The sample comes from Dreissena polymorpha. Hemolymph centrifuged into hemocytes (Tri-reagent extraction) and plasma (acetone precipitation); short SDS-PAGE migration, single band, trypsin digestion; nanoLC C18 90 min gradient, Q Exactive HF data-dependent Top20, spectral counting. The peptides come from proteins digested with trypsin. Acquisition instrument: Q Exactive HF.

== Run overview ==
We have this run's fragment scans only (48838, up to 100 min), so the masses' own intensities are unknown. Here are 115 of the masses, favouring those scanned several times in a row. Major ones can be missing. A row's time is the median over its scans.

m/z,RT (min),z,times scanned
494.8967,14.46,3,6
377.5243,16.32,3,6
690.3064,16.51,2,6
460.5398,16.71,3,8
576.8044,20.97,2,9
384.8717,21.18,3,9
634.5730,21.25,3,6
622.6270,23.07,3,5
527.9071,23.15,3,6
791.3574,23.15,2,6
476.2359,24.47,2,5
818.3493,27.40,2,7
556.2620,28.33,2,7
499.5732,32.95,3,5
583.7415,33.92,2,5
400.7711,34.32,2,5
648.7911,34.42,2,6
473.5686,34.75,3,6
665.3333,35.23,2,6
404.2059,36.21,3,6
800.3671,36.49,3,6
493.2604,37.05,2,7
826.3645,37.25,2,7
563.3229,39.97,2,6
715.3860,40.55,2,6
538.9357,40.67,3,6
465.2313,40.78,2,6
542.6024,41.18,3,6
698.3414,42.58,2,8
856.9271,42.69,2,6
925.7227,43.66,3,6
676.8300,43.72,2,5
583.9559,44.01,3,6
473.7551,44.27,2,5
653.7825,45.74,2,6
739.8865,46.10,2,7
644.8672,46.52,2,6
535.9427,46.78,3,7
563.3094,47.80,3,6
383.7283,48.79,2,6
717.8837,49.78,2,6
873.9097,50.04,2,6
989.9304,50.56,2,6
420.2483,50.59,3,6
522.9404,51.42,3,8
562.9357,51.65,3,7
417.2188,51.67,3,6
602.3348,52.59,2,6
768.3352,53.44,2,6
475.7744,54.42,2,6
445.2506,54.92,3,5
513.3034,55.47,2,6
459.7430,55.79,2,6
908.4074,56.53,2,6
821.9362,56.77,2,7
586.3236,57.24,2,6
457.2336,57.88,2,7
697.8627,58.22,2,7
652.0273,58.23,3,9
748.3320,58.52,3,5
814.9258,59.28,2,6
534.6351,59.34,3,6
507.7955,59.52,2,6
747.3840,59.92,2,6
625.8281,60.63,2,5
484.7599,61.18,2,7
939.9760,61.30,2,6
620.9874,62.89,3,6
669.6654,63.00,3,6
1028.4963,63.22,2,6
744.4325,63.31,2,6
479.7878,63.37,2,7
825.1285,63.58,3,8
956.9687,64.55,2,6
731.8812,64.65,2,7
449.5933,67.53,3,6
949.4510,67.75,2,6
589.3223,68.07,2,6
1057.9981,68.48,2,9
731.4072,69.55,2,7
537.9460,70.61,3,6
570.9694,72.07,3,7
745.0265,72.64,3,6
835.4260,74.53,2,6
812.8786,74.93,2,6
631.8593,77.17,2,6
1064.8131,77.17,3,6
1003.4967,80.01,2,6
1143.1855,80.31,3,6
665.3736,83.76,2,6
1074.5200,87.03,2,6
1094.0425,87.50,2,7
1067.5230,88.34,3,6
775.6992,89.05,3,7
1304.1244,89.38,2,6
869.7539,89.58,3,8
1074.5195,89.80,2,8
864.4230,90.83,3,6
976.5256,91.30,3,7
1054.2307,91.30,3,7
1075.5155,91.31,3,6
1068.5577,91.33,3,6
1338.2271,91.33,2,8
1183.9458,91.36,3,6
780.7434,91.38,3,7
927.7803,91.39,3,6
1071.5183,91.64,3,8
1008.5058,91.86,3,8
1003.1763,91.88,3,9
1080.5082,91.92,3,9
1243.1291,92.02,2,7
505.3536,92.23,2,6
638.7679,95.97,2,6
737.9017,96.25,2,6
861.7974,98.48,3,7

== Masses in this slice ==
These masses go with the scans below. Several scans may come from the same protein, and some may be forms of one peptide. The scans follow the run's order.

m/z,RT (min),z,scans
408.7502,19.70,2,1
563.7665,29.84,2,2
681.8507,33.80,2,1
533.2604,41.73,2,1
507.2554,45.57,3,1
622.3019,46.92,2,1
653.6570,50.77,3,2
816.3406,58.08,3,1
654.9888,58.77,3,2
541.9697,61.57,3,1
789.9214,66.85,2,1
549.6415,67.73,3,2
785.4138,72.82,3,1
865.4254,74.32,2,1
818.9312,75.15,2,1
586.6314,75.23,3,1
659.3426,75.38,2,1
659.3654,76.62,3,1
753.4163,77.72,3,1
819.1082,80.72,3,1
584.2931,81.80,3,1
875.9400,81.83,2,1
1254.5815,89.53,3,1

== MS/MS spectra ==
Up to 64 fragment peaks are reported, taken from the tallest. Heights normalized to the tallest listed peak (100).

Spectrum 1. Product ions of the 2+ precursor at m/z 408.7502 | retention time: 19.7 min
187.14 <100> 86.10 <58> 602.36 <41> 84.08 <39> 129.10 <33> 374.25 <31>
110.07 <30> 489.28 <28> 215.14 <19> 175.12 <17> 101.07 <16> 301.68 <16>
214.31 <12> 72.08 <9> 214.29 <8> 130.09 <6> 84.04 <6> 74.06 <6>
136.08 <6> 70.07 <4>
Peak assignments: 74.06 a1, 84.08 K-17 immonium, 86.10 L/I immonium, 175.12 y1, 187.14 a2, 215.14 b2, 301.68 y5^2+, 374.25 y3, 489.28 y4, 602.36 y5
Peptide call: TLIDKAR, more likely than not

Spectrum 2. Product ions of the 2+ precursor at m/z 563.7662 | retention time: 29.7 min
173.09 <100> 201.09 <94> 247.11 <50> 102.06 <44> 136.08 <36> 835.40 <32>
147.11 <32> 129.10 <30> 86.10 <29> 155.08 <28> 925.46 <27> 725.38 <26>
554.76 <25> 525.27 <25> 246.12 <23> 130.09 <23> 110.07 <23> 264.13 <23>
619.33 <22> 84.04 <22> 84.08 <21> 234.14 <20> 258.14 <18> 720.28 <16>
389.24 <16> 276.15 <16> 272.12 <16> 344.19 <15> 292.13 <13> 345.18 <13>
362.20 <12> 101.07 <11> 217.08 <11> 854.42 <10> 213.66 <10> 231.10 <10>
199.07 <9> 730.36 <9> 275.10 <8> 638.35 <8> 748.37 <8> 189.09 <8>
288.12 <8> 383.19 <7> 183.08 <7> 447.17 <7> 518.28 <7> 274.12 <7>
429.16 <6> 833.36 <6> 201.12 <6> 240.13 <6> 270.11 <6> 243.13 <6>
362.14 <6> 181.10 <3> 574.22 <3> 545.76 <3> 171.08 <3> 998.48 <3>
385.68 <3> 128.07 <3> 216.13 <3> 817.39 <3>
Peak assignments: 84.04 E-18 immonium, 84.08 K-17 immonium, 86.10 L/I immonium, 101.07 a1, 102.06 E immonium, 129.10 y1-18, 130.09 y1-17, 136.08 Y immonium, 147.11 y1, 258.14 y2-18, 264.13 a2, 274.12 b2-18, 275.10 b2-17, 276.15 y2, 292.13 b2, 362.14 b3-17, 389.24 y3, 447.17 SETE internal, 518.28 y4, 554.76 precursor-18^2+, 619.33 y5, 720.28 b6-18, 730.36 y6-18, 748.37 y6, 817.39 y7-18, 835.40 y7, 998.48 y8
Peptide call: QYSETELEK, almost certain
Likely interfering peptide: AEAESLYQSK/2 at m/z 563.27, with 201.09 b2, 234.14 y2, 272.12 b3, 362.20 y3, 525.27 y4, 638.35 y5, 725.38 y6, 925.46 y8

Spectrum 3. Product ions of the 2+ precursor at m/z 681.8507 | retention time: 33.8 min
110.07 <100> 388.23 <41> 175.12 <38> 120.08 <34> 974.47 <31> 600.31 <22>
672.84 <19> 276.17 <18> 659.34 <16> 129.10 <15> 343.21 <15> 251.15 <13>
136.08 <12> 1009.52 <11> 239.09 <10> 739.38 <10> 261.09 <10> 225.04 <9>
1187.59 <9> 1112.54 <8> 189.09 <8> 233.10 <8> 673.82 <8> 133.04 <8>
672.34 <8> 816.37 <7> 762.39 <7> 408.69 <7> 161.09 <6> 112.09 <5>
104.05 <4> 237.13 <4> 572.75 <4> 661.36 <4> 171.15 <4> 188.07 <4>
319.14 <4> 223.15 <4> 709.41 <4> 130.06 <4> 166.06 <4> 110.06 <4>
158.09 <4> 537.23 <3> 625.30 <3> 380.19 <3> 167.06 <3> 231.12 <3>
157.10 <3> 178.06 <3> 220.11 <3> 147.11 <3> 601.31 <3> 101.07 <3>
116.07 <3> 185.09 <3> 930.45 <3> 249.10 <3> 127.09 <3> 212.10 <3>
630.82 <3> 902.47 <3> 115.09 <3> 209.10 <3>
Peak assignments: 112.09 R-17 immonium, 120.08 F immonium, 158.09 y1-17, 161.09 a2, 175.12 y1, 189.09 b2, 319.14 FGN internal, 388.23 y3, 600.31 y5, 630.82 y11^2+, 672.34 precursor-18^2+, 672.84 precursor-17^2+, 739.38 y6-17, 762.39 b7, 974.47 b9, 1009.52 y9-17, 1187.59 b11
Peptide call: TSFGNVRPDVNR with an M+1 precursor, about even

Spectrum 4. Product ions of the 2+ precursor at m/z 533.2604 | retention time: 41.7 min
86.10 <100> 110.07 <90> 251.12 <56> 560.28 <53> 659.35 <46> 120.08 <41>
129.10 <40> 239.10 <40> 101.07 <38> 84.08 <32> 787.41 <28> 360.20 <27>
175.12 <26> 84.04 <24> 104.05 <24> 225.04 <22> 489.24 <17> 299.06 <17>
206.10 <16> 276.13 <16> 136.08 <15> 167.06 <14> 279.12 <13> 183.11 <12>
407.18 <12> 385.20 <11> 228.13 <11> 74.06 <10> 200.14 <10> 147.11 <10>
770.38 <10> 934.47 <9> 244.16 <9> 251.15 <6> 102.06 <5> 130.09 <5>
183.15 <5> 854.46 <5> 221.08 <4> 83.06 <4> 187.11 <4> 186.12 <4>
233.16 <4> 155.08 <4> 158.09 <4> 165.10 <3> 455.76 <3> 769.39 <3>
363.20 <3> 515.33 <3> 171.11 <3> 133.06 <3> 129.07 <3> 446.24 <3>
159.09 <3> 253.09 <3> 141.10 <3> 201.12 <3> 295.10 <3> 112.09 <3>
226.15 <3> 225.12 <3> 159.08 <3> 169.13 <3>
Peak assignments: 84.04 E-18 immonium, 101.07 Q immonium, 102.06 E immonium, 104.05 M immonium, 112.09 R-17 immonium, 120.08 F immonium, 158.09 y1-17, 175.12 y1, 251.12 a2, 279.12 b2, 360.20 y4, 385.20 y8-18^2+, 407.18 b3, 446.24 FQVA internal, 489.24 y5, 560.28 y6, 659.35 y7, 769.39 y8-18, 770.38 y8-17, 787.41 y8, 934.47 y9
Peptide call: MFQVAEGAGR, almost certain

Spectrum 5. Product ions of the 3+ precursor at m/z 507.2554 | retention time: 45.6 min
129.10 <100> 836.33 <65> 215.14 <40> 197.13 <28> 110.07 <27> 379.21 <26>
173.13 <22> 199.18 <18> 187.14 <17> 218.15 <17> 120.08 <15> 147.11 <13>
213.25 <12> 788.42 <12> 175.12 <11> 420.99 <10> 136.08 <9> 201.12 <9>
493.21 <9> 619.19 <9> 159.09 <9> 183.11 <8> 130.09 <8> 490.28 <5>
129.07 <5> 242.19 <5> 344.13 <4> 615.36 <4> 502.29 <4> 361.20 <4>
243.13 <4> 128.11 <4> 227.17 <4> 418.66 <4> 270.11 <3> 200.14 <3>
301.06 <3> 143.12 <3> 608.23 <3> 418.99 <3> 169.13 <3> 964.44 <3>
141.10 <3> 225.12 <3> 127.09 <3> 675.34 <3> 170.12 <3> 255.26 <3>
Peak assignments: 129.10 y1-18, 130.09 y1-17, 147.11 y1, 200.14 y2-18, 201.12 y2-17, 215.14 a2, 218.15 y2, 225.12 b2-18, 243.13 b2, 344.13 PMD internal, 418.66 y7^2+, 493.21 y4, 608.23 y5, 619.19 PMDC(+57.02)D internal, 836.33 y7
Peptide call: EIVTLKPMDC(+57.02)DAK, almost certain

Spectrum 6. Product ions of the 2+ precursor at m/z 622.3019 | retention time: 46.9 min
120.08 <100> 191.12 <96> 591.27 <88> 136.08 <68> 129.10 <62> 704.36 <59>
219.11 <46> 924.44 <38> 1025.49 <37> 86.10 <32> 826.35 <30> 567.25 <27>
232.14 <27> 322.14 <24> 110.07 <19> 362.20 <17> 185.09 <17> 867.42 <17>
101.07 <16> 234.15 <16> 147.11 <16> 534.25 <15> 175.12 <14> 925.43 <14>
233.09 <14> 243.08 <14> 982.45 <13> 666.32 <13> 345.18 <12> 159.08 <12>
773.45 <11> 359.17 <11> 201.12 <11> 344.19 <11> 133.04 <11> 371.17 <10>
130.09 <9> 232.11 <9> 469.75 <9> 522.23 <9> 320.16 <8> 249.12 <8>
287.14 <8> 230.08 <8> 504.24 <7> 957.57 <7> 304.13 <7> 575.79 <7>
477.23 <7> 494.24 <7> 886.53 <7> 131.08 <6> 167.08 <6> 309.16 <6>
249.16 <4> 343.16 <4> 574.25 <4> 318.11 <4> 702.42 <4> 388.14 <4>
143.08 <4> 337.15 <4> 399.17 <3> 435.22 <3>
Peak assignments: 86.10 L/I immonium, 101.07 Q immonium, 120.08 F immonium, 129.10 y1-18, 130.09 y1-17, 136.08 Y immonium, 147.11 y1, 191.12 a2, 219.11 b2, 230.08 GGD internal, 234.15 y2, 249.12 FT internal, 287.14 y6-18^2+, 304.13 TGY-18 internal, 320.16 b3, 322.14 TGY internal, 343.16 LGGD internal, 344.19 y3-18, 345.18 y3-17, 359.17 b4-18, 362.20 y3, 388.14 GDQS internal, 435.22 TGYL internal, 477.23 y4, 504.24 y10-18^2+, 522.23 b5-18, 534.25 y5, 574.25 y6-17, 591.27 y6, 704.36 y7, 867.42 y8, 924.44 y9, 1025.49 y10
Peptide call: AFTGYLGGDQSK, almost certain
Likely interfering peptide: ASQALAVNISAAK/2 at m/z 622.35, with 159.08 b2, 702.42 y7, 773.45 y8, 886.53 y9, 957.57 y10

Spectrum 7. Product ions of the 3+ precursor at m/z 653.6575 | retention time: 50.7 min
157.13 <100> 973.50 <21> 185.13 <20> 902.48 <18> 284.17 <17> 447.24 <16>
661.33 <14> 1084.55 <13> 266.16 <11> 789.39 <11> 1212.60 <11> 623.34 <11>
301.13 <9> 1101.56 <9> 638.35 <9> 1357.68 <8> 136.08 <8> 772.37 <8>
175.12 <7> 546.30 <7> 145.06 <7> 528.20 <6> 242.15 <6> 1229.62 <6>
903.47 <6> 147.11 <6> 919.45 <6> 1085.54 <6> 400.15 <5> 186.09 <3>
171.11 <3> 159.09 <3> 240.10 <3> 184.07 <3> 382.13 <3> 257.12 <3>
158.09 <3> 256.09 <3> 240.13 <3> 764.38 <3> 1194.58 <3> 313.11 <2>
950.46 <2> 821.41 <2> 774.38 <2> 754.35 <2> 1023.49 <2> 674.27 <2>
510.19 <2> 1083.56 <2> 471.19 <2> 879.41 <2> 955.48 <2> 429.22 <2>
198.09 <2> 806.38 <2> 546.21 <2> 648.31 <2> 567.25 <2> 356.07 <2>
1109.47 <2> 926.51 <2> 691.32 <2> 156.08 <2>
Peak assignments: 136.08 Y immonium, 145.06 GS internal, 147.11 y1, 157.13 a2, 171.11 IG internal, 185.13 b2, 242.15 b3, 257.12 QQ internal, 266.16 y2-18, 284.17 y2, 301.13 YH internal, 429.22 y3-18, 447.24 y3, 546.30 y4, 661.33 y5, 772.37 y6-17, 789.39 y6, 879.41 y17-17^2+, 902.48 y7, 955.48 y8-18, 973.50 y8, 1083.56 y9-18, 1084.55 y9-17, 1101.56 y9, 1212.60 y10-17, 1229.62 y10, 1357.68 y12
Peptide call: AIGSGSEGAQQALQDVYHK, almost certain

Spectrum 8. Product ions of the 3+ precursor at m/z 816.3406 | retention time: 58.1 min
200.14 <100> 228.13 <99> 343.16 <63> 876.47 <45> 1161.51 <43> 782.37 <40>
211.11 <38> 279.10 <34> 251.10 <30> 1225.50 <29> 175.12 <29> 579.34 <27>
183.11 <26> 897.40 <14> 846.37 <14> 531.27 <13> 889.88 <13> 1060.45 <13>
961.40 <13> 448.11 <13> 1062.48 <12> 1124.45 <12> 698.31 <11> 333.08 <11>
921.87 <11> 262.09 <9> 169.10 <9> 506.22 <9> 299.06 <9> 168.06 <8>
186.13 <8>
Peak assignments: 175.12 y1, 200.14 a2, 211.11 b2-17, 228.13 b2, 251.10 DY-28 internal, 279.10 DY internal, 333.08 C(+57.02)GD internal, 343.16 b3, 448.11 C(+57.02)GDD internal, 506.22 b4, 698.31 y11^2+, 782.37 y6-64, 846.37 y6, 897.40 y7-64, 921.87 y15^2+, 961.40 y7, 1124.45 y8, 1161.51 y9-64, 1225.50 y9
Peptide call: NLDYVC(+57.02)GDDGLTYDNHC(+57.02)LM(+15.99)R, almost certain

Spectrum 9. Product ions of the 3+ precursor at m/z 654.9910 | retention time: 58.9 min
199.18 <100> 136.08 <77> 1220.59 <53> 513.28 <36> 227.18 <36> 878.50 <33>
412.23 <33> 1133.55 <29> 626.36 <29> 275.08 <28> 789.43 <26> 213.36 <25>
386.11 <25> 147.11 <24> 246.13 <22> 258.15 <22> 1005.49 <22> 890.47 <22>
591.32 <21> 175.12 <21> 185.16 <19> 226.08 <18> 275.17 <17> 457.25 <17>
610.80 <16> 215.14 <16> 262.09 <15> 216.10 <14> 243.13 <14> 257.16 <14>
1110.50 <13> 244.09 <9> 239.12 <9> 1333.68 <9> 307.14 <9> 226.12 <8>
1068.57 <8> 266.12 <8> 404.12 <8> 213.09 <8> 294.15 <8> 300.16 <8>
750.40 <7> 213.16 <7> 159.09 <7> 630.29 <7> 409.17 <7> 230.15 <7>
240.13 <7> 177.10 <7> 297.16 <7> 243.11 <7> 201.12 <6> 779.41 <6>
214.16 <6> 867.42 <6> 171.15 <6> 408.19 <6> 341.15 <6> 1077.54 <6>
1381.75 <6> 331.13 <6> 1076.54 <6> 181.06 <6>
Peak assignments: 136.08 Y immonium, 147.11 y1, 199.18 a2, 201.12 LS internal, 215.14 LT internal, 216.10 SGA internal, 226.08 EN-18 internal, 227.18 b2, 239.12 TH internal, 243.13 LE internal, 244.09 EN internal, 257.16 y2-18, 258.15 y2-17, 266.12 HQ internal, 275.08 NC(+57.02) internal, 275.17 y2, 331.13 SGAD internal, 386.11 ENC(+57.02)-18 internal, 404.12 ENC(+57.02) internal, 412.23 y3, 513.28 y4, 610.80 y11^2+, 626.36 y5, 630.29 b5, 789.43 y6, 890.47 y7, 1005.49 y8, 1076.54 y9, 1077.54 y9 M+1, 1133.55 y10, 1220.59 y11, 1333.68 y12
Peptide call: LLENC(+57.02)LSGADTYLTHQK, almost certain

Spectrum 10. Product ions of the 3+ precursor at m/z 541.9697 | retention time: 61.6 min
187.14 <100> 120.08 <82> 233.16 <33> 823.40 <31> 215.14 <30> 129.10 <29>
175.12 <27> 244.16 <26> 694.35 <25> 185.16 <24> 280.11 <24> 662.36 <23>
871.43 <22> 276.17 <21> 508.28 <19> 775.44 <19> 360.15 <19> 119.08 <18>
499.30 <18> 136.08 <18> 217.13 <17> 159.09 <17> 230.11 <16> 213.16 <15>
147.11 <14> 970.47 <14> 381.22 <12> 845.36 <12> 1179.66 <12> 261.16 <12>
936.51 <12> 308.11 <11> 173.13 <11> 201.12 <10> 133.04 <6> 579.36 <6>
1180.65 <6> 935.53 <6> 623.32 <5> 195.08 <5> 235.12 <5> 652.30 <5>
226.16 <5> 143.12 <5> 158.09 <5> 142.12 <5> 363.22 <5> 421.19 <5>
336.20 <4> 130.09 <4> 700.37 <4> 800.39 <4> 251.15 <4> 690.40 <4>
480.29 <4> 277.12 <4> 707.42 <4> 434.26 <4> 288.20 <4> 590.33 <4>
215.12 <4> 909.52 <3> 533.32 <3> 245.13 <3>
Peak assignments: 120.08 F immonium, 129.10 y1-18, 130.09 y1-17, 147.11 y1, 187.14 a2, 215.14 b2, 226.16 y2-18, 244.16 y2, 336.20 VVH internal, 360.15 PFD internal, 363.22 y3-18, 381.22 y3, 480.29 y4, 579.36 y5, 590.33 y10^2+, 690.40 y6-17, 700.37 PFDLQV internal, 707.42 y6, 935.53 y8, 1179.66 y10
Peptide call: TITQPFDLQVVHPK with an M+1 precursor, almost certain

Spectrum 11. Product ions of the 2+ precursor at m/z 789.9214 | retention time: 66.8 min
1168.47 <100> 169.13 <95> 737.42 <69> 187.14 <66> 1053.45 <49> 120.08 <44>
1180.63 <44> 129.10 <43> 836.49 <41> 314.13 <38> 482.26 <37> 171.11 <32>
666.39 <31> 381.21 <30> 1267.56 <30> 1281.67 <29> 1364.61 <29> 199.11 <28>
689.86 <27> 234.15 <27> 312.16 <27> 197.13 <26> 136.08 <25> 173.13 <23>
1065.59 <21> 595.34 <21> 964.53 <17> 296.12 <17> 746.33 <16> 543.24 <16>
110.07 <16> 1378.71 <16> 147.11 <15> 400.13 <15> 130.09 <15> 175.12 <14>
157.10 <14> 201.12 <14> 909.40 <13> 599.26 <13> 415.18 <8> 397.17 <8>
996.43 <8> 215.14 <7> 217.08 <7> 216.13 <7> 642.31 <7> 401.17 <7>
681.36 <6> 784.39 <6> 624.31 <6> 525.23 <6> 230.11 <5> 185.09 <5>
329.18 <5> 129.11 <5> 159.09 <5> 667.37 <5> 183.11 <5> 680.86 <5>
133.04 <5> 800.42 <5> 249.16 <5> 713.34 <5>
Peak assignments: 120.08 F immonium, 129.10 y1-18, 130.09 y1-17, 147.11 y1, 173.13 a2, 183.11 b2-18, 201.12 b2, 216.13 y2-18, 234.15 y2, 296.12 PTD-18 internal, 314.13 PTD internal, 329.18 TQV internal, 381.21 y3, 401.17 SPTD internal, 415.18 PTDT internal, 482.26 y4, 543.24 PTDTQ internal, 595.34 y5, 642.31 PTDTQV internal, 666.39 y6, 680.86 y13-18^2+, 681.36 y13-17^2+, 689.86 y13^2+, 737.42 y7, 836.49 y8, 964.53 y9, 1065.59 y10, 1180.63 y11, 1281.67 y12, 1378.71 y13
Peptide call: ISPTDTQVAALTFSK, almost certain
Likely interfering peptide: TIPVDGSYFC(+57.02)YTR/2 at m/z 789.87, with 175.12 y1, 215.14 b2, 599.26 y4, 746.33 y5, 909.40 y6, 996.43 y7, 1053.45 y8, 1168.47 y9

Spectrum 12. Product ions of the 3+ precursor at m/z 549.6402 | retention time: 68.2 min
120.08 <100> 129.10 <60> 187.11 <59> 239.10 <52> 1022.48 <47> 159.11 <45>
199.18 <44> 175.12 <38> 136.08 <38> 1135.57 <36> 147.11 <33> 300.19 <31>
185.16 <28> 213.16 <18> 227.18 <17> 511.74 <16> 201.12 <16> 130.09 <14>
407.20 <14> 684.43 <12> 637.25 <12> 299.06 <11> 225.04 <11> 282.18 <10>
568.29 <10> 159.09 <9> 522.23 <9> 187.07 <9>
Peak assignments: 129.10 y1-18, 130.09 y1-17, 147.11 y1, 159.11 a2, 187.11 b2, 300.19 SVL internal, 407.20 y3, 511.74 y9^2+, 522.23 y4, 568.29 y10^2+, 637.25 y5, 1022.48 y9, 1135.57 y10
Peptide call: VSVLILSGKIDDMEK, almost certain

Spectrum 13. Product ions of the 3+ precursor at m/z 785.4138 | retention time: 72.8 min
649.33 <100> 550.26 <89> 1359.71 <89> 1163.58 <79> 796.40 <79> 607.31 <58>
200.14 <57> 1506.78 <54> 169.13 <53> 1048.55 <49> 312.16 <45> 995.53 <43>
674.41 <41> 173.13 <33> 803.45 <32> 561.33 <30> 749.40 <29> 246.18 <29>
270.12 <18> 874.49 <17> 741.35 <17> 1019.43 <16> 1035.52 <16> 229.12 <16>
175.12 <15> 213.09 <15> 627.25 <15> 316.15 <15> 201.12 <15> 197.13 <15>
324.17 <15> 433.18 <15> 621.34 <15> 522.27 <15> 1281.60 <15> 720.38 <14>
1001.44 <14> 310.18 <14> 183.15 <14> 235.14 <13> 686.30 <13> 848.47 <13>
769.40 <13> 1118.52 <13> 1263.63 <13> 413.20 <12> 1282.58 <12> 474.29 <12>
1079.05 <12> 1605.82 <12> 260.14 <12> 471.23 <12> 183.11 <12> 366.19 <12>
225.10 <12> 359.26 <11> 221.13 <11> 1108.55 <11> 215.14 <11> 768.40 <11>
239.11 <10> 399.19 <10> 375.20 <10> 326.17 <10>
Peak assignments: 183.11 b2-17, 200.14 b2, 246.18 y2, 312.16 PVD internal, 316.15 DIS internal, 324.17 SHV internal, 326.17 PDI internal, 359.26 y3, 366.19 b7-18^2+, 375.20 b7^2+, 399.19 PVDS internal, 413.20 PDIS internal, 474.29 y4, 550.26 PDISH internal, 561.33 y5, 649.33 PDISHV internal, 674.41 y6, 749.40 b7, 803.45 y7, 848.47 b8, 874.49 y8, 995.53 b9, 1048.55 y10, 1163.58 y11, 1359.71 y13, 1506.78 y14, 1605.82 y15
Peptide call: AKPDISHVFPVDSSAELSDIVK, almost certain

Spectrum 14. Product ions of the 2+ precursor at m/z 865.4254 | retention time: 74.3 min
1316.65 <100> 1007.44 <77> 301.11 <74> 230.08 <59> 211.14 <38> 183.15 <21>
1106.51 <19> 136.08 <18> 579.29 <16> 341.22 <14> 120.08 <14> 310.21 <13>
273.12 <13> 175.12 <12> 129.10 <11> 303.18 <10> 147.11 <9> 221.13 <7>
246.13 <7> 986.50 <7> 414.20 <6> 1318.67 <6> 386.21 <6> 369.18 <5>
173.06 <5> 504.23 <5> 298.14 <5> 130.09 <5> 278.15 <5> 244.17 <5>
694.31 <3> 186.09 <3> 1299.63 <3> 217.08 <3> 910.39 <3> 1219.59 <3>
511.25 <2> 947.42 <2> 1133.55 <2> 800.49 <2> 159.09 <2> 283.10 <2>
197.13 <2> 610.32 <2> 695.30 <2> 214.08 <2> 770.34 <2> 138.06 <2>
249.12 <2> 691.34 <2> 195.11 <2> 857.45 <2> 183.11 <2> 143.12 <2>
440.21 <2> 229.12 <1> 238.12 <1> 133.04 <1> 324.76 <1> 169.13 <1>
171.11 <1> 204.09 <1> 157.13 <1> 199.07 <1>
Peak assignments: 120.08 F immonium, 169.13 VP-28 internal, 173.06 b2, 175.12 y1, 183.15 IP-28 internal, 186.09 GGA internal, 197.13 VP internal, 199.07 SE-18 internal, 211.14 IP internal, 217.08 SE internal, 230.08 b3, 273.12 a4, 283.10 b4-18, 301.11 b4, 303.18 y2, 310.21 PIV internal, 386.21 a5, 414.20 b5, 504.23 y8^2+, 511.25 b6, 579.29 y4, 694.31 y5, 910.39 y7, 1007.44 y8, 1106.51 y9, 1133.55 b12-18, 1219.59 y10, 1299.63 y11-17, 1316.65 y11
Peptide call: N(+0.98)GGAIPIVPSEDFEQR, almost certain

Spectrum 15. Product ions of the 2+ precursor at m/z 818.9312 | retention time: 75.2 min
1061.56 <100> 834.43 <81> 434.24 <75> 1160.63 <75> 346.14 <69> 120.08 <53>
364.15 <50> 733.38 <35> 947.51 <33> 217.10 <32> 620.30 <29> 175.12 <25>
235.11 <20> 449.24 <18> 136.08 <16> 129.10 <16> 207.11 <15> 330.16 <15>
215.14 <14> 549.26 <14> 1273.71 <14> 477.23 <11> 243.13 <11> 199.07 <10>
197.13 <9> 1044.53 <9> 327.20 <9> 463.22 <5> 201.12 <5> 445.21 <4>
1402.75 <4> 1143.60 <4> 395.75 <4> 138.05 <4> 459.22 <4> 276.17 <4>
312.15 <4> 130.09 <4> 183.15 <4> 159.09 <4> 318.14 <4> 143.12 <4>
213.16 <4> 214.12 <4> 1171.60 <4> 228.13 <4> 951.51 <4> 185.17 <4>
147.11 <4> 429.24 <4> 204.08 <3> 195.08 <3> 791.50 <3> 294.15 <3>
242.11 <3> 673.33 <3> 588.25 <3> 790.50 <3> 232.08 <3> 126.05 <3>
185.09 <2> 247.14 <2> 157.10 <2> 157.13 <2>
Peak assignments: 120.08 F immonium, 175.12 y1, 185.17 IV-28 internal, 197.13 LT-18 internal, 207.11 a2, 213.16 IV internal, 214.12 VN internal, 215.14 LT internal, 217.10 b2-18, 228.13 NL internal, 235.11 b2, 243.13 EI internal, 276.17 y2, 312.15 SEI-18 internal, 327.20 IVN internal, 330.16 SEI internal, 346.14 b3-18, 364.15 b3, 429.24 SEIV internal, 434.24 y4, 449.24 a4, 459.22 b4-18, 477.23 b4, 549.26 y5, 620.30 y6, 673.33 b6-17, 733.38 y7, 834.43 y8, 947.51 y9, 1044.53 y10-17, 1061.56 y10, 1143.60 y11-17, 1160.63 y11, 1273.71 y12, 1402.75 y13
Peptide call: FSEIVNLTLADGTTR, almost certain

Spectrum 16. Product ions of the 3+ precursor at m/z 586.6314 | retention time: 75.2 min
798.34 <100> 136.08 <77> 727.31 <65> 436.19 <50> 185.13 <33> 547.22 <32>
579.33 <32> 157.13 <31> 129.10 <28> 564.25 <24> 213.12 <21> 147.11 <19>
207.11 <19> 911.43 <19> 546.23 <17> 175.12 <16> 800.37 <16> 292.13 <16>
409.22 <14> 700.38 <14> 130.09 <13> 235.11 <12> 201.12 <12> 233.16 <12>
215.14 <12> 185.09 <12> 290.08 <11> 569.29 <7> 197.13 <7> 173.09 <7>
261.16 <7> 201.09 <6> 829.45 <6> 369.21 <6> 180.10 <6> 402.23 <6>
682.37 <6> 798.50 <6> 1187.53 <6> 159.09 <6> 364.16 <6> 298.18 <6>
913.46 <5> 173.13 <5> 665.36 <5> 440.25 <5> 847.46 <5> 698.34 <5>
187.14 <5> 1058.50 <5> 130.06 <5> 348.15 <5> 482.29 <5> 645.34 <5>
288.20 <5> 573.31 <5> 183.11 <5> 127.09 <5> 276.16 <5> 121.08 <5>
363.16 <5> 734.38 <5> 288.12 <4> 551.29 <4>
Peak assignments: 129.10 y1-18, 130.09 y1-17, 136.08 Y immonium, 147.11 y1, 157.13 a2, 173.09 TA internal, 185.13 b2, 187.14 LT-28 internal, 197.13 LT-18 internal, 201.09 AE internal, 207.11 AY-28 internal, 215.14 LT internal, 233.16 FL-28 internal, 235.11 AY internal, 261.16 FL internal, 276.16 y2, 290.08 C(+57.02)E internal, 292.13 YQ internal, 348.15 AEF internal, 363.16 AYQ internal, 364.16 y5^2+, 436.19 y3, 482.29 b5-18, 546.23 y4-18, 547.22 y4-17, 564.25 y4, 682.37 b7-18, 700.38 b7, 727.31 y5, 798.34 y6, 829.45 b8-18, 847.46 b8, 911.43 y7, 1058.50 y8, 1187.53 y9
Peptide call: IALTTAEFLAYQC(+57.02)EK, almost certain

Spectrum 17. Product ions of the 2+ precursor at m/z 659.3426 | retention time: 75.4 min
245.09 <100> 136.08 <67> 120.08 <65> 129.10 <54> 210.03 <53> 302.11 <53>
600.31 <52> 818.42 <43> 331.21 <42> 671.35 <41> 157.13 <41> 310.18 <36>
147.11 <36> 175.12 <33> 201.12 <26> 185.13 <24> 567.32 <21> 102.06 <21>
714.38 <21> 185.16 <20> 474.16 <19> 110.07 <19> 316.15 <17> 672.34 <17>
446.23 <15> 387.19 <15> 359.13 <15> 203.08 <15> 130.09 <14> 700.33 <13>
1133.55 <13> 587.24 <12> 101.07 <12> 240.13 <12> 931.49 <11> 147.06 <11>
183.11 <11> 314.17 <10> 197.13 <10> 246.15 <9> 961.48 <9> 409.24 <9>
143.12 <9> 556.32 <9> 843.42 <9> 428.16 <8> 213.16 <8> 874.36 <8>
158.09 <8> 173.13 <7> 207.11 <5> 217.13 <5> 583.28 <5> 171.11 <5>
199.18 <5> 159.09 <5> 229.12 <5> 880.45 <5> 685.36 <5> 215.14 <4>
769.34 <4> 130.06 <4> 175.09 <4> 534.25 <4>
Peak assignments: 120.08 F immonium, 157.13 a2, 158.09 y1-17, 175.12 y1, 185.13 b2, 316.15 LSD internal, 331.21 y3, 387.19 b4, 446.23 y4, 583.28 y6-17, 600.31 y6, 671.35 y7, 818.42 y8, 931.49 y9, 1133.55 y11
Peptide call: ALSDLFAPGN(+0.98)GVR, almost certain

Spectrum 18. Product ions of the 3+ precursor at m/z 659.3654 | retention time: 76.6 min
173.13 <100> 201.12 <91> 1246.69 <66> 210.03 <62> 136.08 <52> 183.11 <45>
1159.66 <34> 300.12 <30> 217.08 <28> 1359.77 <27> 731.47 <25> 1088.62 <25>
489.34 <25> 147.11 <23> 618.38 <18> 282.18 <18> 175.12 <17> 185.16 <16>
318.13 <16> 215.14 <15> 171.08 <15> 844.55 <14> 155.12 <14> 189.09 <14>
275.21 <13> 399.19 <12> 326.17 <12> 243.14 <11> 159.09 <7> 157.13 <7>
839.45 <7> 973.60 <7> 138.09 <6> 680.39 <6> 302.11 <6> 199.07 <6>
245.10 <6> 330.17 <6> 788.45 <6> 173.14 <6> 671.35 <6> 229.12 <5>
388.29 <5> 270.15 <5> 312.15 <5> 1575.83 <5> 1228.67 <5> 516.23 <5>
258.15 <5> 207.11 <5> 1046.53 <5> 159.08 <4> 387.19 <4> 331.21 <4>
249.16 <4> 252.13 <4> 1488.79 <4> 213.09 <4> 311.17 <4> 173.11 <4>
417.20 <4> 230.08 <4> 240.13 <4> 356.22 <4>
Peak assignments: 147.11 y1, 159.08 SA internal, 171.08 TS-18 internal, 173.13 a2, 183.11 b2-18, 189.09 TS internal, 199.07 SE-18 internal, 201.12 b2, 215.14 TL internal, 217.08 SE internal, 243.14 EL internal, 275.21 y2, 282.18 b3-18, 300.12 TSE-18 internal, 312.15 SEL-18 internal, 318.13 TSE internal, 330.17 SEL internal, 356.22 ELL internal, 387.19 LSAD internal, 388.29 y3, 417.20 VTSE internal, 489.34 y4, 618.38 y5, 680.39 y12^2+, 731.47 y6, 844.55 y7, 973.60 y8, 1088.62 y9, 1159.66 y10, 1228.67 y11-18, 1246.69 y11, 1359.77 y12, 1488.79 y13, 1575.83 y14
Peptide call: VTVTSELSADELLETLKK, almost certain

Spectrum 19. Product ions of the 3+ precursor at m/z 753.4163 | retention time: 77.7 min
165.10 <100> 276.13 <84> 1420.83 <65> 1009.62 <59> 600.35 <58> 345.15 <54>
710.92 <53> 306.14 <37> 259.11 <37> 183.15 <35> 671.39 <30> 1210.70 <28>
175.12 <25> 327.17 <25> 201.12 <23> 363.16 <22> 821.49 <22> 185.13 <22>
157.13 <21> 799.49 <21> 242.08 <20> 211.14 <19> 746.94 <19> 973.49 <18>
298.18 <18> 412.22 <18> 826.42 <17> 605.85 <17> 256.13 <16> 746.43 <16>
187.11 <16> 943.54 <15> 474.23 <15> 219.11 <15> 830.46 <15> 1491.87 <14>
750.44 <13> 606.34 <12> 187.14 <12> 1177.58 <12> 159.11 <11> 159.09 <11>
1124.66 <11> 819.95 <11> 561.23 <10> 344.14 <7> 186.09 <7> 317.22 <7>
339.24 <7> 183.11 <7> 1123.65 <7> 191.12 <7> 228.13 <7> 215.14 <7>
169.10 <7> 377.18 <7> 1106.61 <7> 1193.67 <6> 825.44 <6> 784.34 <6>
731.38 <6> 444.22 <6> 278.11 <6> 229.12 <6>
Peak assignments: 159.09 W immonium, 159.11 y3^2+, 169.10 AP internal, 183.11 IS-18 internal, 183.15 PI-28 internal, 187.11 SV internal, 191.12 AF-28 internal, 201.12 IS internal, 211.14 PI internal, 219.11 AF internal, 259.11 b2-17, 276.13 b2, 298.18 PIS internal, 306.14 SAF internal, 317.22 y3, 339.24 PIK internal, 345.15 b3-18, 363.16 b3, 377.18 SAFA internal, 444.22 b4-18, 600.35 y5, 605.85 y11^2+, 671.39 y6, 710.92 y13^2+, 746.43 y14^2+, 746.94 y14^2+ M+1, 1009.62 y9, 1123.65 y10, 1193.67 y11-17, 1210.70 y11, 1420.83 y13, 1491.87 y14
Peptide call: FQSVSAFAPISNPIKAPWGIK, almost certain

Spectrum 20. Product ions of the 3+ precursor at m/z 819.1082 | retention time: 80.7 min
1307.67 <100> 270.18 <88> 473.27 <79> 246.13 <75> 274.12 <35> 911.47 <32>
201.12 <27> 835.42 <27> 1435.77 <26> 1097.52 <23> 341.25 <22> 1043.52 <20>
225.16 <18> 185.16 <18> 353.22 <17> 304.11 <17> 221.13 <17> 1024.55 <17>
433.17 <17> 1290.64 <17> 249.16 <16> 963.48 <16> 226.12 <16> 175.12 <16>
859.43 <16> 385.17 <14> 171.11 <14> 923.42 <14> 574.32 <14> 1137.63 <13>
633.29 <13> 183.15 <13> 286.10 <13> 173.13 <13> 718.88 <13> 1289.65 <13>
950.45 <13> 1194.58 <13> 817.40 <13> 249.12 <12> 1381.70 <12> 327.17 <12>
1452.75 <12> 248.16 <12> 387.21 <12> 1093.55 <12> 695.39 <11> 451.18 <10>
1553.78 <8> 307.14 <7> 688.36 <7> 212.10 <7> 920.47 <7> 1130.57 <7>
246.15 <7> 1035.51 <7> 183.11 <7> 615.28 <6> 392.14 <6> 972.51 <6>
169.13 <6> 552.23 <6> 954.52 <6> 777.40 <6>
Peak assignments: 248.16 y2, 270.18 b3, 286.10 SDT-18 internal, 304.11 SDT internal, 327.17 TPQ internal, 473.27 y4, 574.32 y5, 688.36 y6, 835.42 y7, 920.47 b9, 950.45 y8, 1043.52 y18^2+, 1097.52 y9, 1289.65 y11-18, 1290.64 y11-17, 1307.67 y11, 1435.77 y12
Peptide call: VGLVTFSDTVKPIFDFNTPQTK with an M+1 precursor, almost certain

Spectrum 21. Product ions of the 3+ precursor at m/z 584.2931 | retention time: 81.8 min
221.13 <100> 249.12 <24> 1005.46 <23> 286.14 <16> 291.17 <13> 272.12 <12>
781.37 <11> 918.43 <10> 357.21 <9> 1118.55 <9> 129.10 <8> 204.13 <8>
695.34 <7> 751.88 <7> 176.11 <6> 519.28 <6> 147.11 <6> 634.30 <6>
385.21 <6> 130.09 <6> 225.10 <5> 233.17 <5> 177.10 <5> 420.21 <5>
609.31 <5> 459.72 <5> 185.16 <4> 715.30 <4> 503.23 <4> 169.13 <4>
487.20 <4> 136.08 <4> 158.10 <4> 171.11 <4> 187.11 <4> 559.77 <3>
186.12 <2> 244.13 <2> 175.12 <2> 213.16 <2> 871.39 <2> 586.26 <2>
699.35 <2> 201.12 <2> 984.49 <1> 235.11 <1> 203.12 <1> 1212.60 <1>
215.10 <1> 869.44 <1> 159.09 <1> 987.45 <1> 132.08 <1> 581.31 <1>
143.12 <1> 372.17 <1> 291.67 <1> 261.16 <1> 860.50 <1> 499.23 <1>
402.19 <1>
Peak assignments: 129.10 y1-18, 130.09 y1-17, 143.12 IG-28 internal, 147.11 y1, 171.11 IG internal, 185.16 VI-28 internal, 186.12 y2-18, 187.11 y2-17, 201.12 IS internal, 204.13 y2, 213.16 VI internal, 215.10 DV internal, 221.13 a2, 225.10 SH internal, 233.17 FI-28 internal, 249.12 b2, 261.16 FI internal, 272.12 GDV internal, 286.14 IGD internal, 291.17 y3, 372.17 SHF internal, 385.21 IGDV internal, 402.19 y4-18, 420.21 y4, 459.72 y8^2+, 487.20 SHFD internal, 499.23 HFDV internal, 503.23 y9^2+, 519.28 y5, 559.77 y10^2+, 609.31 y11^2+, 634.30 y6, 695.34 y13^2+, 751.88 y14^2+, 781.37 y7, 918.43 y8, 987.45 y9-18, 1005.46 y9, 1118.55 y10
Peptide call: TFIGDVISHFDVESGK, almost certain

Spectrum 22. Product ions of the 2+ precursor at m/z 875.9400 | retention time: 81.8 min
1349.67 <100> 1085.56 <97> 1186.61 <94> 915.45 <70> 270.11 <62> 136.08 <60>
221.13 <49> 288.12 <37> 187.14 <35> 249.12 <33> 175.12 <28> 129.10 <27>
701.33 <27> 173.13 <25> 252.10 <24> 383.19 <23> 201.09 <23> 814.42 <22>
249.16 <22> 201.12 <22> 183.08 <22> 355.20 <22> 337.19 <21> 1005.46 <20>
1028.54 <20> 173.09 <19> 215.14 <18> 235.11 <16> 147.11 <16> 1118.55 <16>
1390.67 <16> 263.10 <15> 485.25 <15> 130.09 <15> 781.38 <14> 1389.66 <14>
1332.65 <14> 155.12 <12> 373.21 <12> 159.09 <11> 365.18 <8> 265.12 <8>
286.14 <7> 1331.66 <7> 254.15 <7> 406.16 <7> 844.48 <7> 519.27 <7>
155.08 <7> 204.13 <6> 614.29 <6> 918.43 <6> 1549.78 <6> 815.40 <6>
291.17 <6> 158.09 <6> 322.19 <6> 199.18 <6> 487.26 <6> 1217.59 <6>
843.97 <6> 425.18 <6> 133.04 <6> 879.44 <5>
Same neutral mass as scan 21, at another charge and at about the same time. Shared peaks include that scan's y1, y2, y3, y5, y7, y8, y9 and y10.
Peak assignments: 129.10 y1-18, 130.09 y1-17, 147.11 y1, 204.13 y2, 221.13 a2, 249.12 b2, 291.17 y3, 519.27 y5, 781.38 y7, 918.43 y8, 1005.46 y9, 1118.55 y10, 1331.66 b12, 1332.65 y12, 1389.66 y13, 1390.67 y13 M+1
Peptide call: TFIGDVISHFDVESGK, almost certain
Likely interfering peptide: EASIYTGITLSEYFR/2 at m/z 875.44, with 175.12 y1, 201.09 b2, 288.12 b3, 322.19 y2, 485.25 y3, 614.29 y4, 701.33 y5, 915.45 y7, 1028.54 y8, 1085.56 y9, 1186.61 y10, 1349.67 y11, 1549.78 y13

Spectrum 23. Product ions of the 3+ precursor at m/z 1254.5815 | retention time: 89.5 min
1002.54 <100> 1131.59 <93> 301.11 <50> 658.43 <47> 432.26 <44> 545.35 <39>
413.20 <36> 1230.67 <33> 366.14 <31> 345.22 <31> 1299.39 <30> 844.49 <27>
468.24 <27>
Peak assignments: 301.11 b3, 345.22 y3, 413.20 PLSD internal, 432.26 y4, 545.35 y5, 658.43 y6, 844.49 y8, 1002.54 y10, 1131.59 y11, 1230.67 y12
Peptide call: NADLPLSDYSADSDFATN(+0.98)VQEQM(+15.99)VESAADLLSGIR with an M+2 precursor, about even / NADLPLSDYSADSDFATNVQEQM(+15.99)VESAADLLSGIR with an M+3 precursor, less likely / NADLPLSDYSADSDFATNVQ(+0.98)EQM(+15.99)VESAADLLSGIR with an M+2 precursor, less likely / NADLPLSDYSADSDFATNVQEQ(+0.98)M(+15.99)VESAADLLSGIR with an M+2 precursor, less likely

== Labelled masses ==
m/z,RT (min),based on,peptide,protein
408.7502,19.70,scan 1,TLIDKAR (uncertain),"Proteasome subunit alpha type (A0A9D4RSL6), if the peptide is right"
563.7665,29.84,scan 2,QYSETELEK,glutamate dehydrogenase [NAD(P)(+)] (A0A9D4LPJ0)
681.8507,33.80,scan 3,TSFGNVRPDVNR with an M+1 precursor (uncertain),"VWFA domain-containing protein (A0A9D4K1N8), if the peptide is right"
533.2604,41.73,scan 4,MFQVAEGAGR,Uncharacterized protein (A0A9D4ID56)
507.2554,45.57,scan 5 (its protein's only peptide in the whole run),EIVTLKPMDC(+57.02)DAK,Lipoprotein (A0A9D4IZX9) (rests on one peptide)
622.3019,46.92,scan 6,AFTGYLGGDQSK,S-formylglutathione hydrolase (A0A9D4JJM2)
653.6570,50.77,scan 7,AIGSGSEGAQQALQDVYHK,Proteasome subunit alpha type (A0A9D4RSL6)
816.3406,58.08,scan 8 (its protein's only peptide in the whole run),NLDYVC(+57.02)GDDGLTYDNHC(+57.02)LM(+15.99)R,Kazal-like domain-containing protein (A0A9D4HNI3) (rests on one peptide)
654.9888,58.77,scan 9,LLENC(+57.02)LSGADTYLTHQK,VWFA domain-containing protein (A0A9D4KCK5)
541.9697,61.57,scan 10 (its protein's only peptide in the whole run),TITQPFDLQVVHPK with an M+1 precursor,Uncharacterized protein (A0A9D4DIL2) (rests on one peptide)
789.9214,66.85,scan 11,ISPTDTQVAALTFSK,a variant or close relative of VWFA domain-containing protein (A0A9D4K1N8)
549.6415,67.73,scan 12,VSVLILSGKIDDMEK,VWFA domain-containing protein (A0A9D4K1N8)
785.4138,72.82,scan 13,AKPDISHVFPVDSSAELSDIVK,VWFA domain-containing protein (A0A9D4K1N8)
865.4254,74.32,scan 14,N(+0.98)GGAIPIVPSEDFEQR,glutamate dehydrogenase [NAD(P)(+)] (A0A9D4LPJ0)
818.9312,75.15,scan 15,FSEIVNLTLADGTTR,Vacuolar proton pump subunit B (A0A9D4EXM6)
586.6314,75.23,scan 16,IALTTAEFLAYQC(+57.02)EK,Vacuolar proton pump subunit B (A0A9D4EXM6)
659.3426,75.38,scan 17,ALSDLFAPGN(+0.98)GVR,VWFA domain-containing protein (A0A9D4K1N8)
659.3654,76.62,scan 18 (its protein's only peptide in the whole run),VTVTSELSADELLETLKK,Copper transport protein ATOX1 (A0A9D4KM87) (rests on one peptide)
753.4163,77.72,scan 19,FQSVSAFAPISNPIKAPWGIK,S-formylglutathione hydrolase (A0A9D4JJM2)
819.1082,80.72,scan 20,VGLVTFSDTVKPIFDFNTPQTK with an M+1 precursor,VWFA domain-containing protein (A0A9D4KCK5)
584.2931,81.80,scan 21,TFIGDVISHFDVESGK,VWFA domain-containing protein (A0A9D4K1N8)
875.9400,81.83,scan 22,TFIGDVISHFDVESGK,VWFA domain-containing protein (A0A9D4K1N8)
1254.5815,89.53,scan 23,NADLPLSDYSADSDFATN(+0.98)VQEQM(+15.99)VESAADLLSGIR with an M+2 precursor (uncertain),VWFA domain-containing protein (A0A9D4K1N8)

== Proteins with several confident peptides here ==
- Scans 2 and 14: 2 peptides of glutamate dehydrogenase [NAD(P)(+)] (DPMN_024306, A0A9D4LPJ0). These scans cover residues 177-185 and 466-481 of its 543 residues.
- Scans 6 and 19: 2 peptides of S-formylglutathione hydrolase (DPMN_143380, A0A9D4JJM2). These scans cover residues 196-228 of its 312 residues.
- Scans 9 and 20: 2 peptides of VWFA domain-containing protein (DPMN_110433, A0A9D4KCK5). These scans cover residues 347-368 and 551-567 of its 685 residues.
- Scans 11, 12, 13, 17, 21, 22 and 23: 6 peptides of VWFA domain-containing protein (DPMN_105193, A0A9D4K1N8) or of its close relatives. Scan 3 may belong here too.
- Scans 15 and 16: 2 peptides of Vacuolar proton pump subunit B (DPMN_165853, A0A9D4EXM6). These scans cover residues 60-74 and 270-284 of its 522 residues.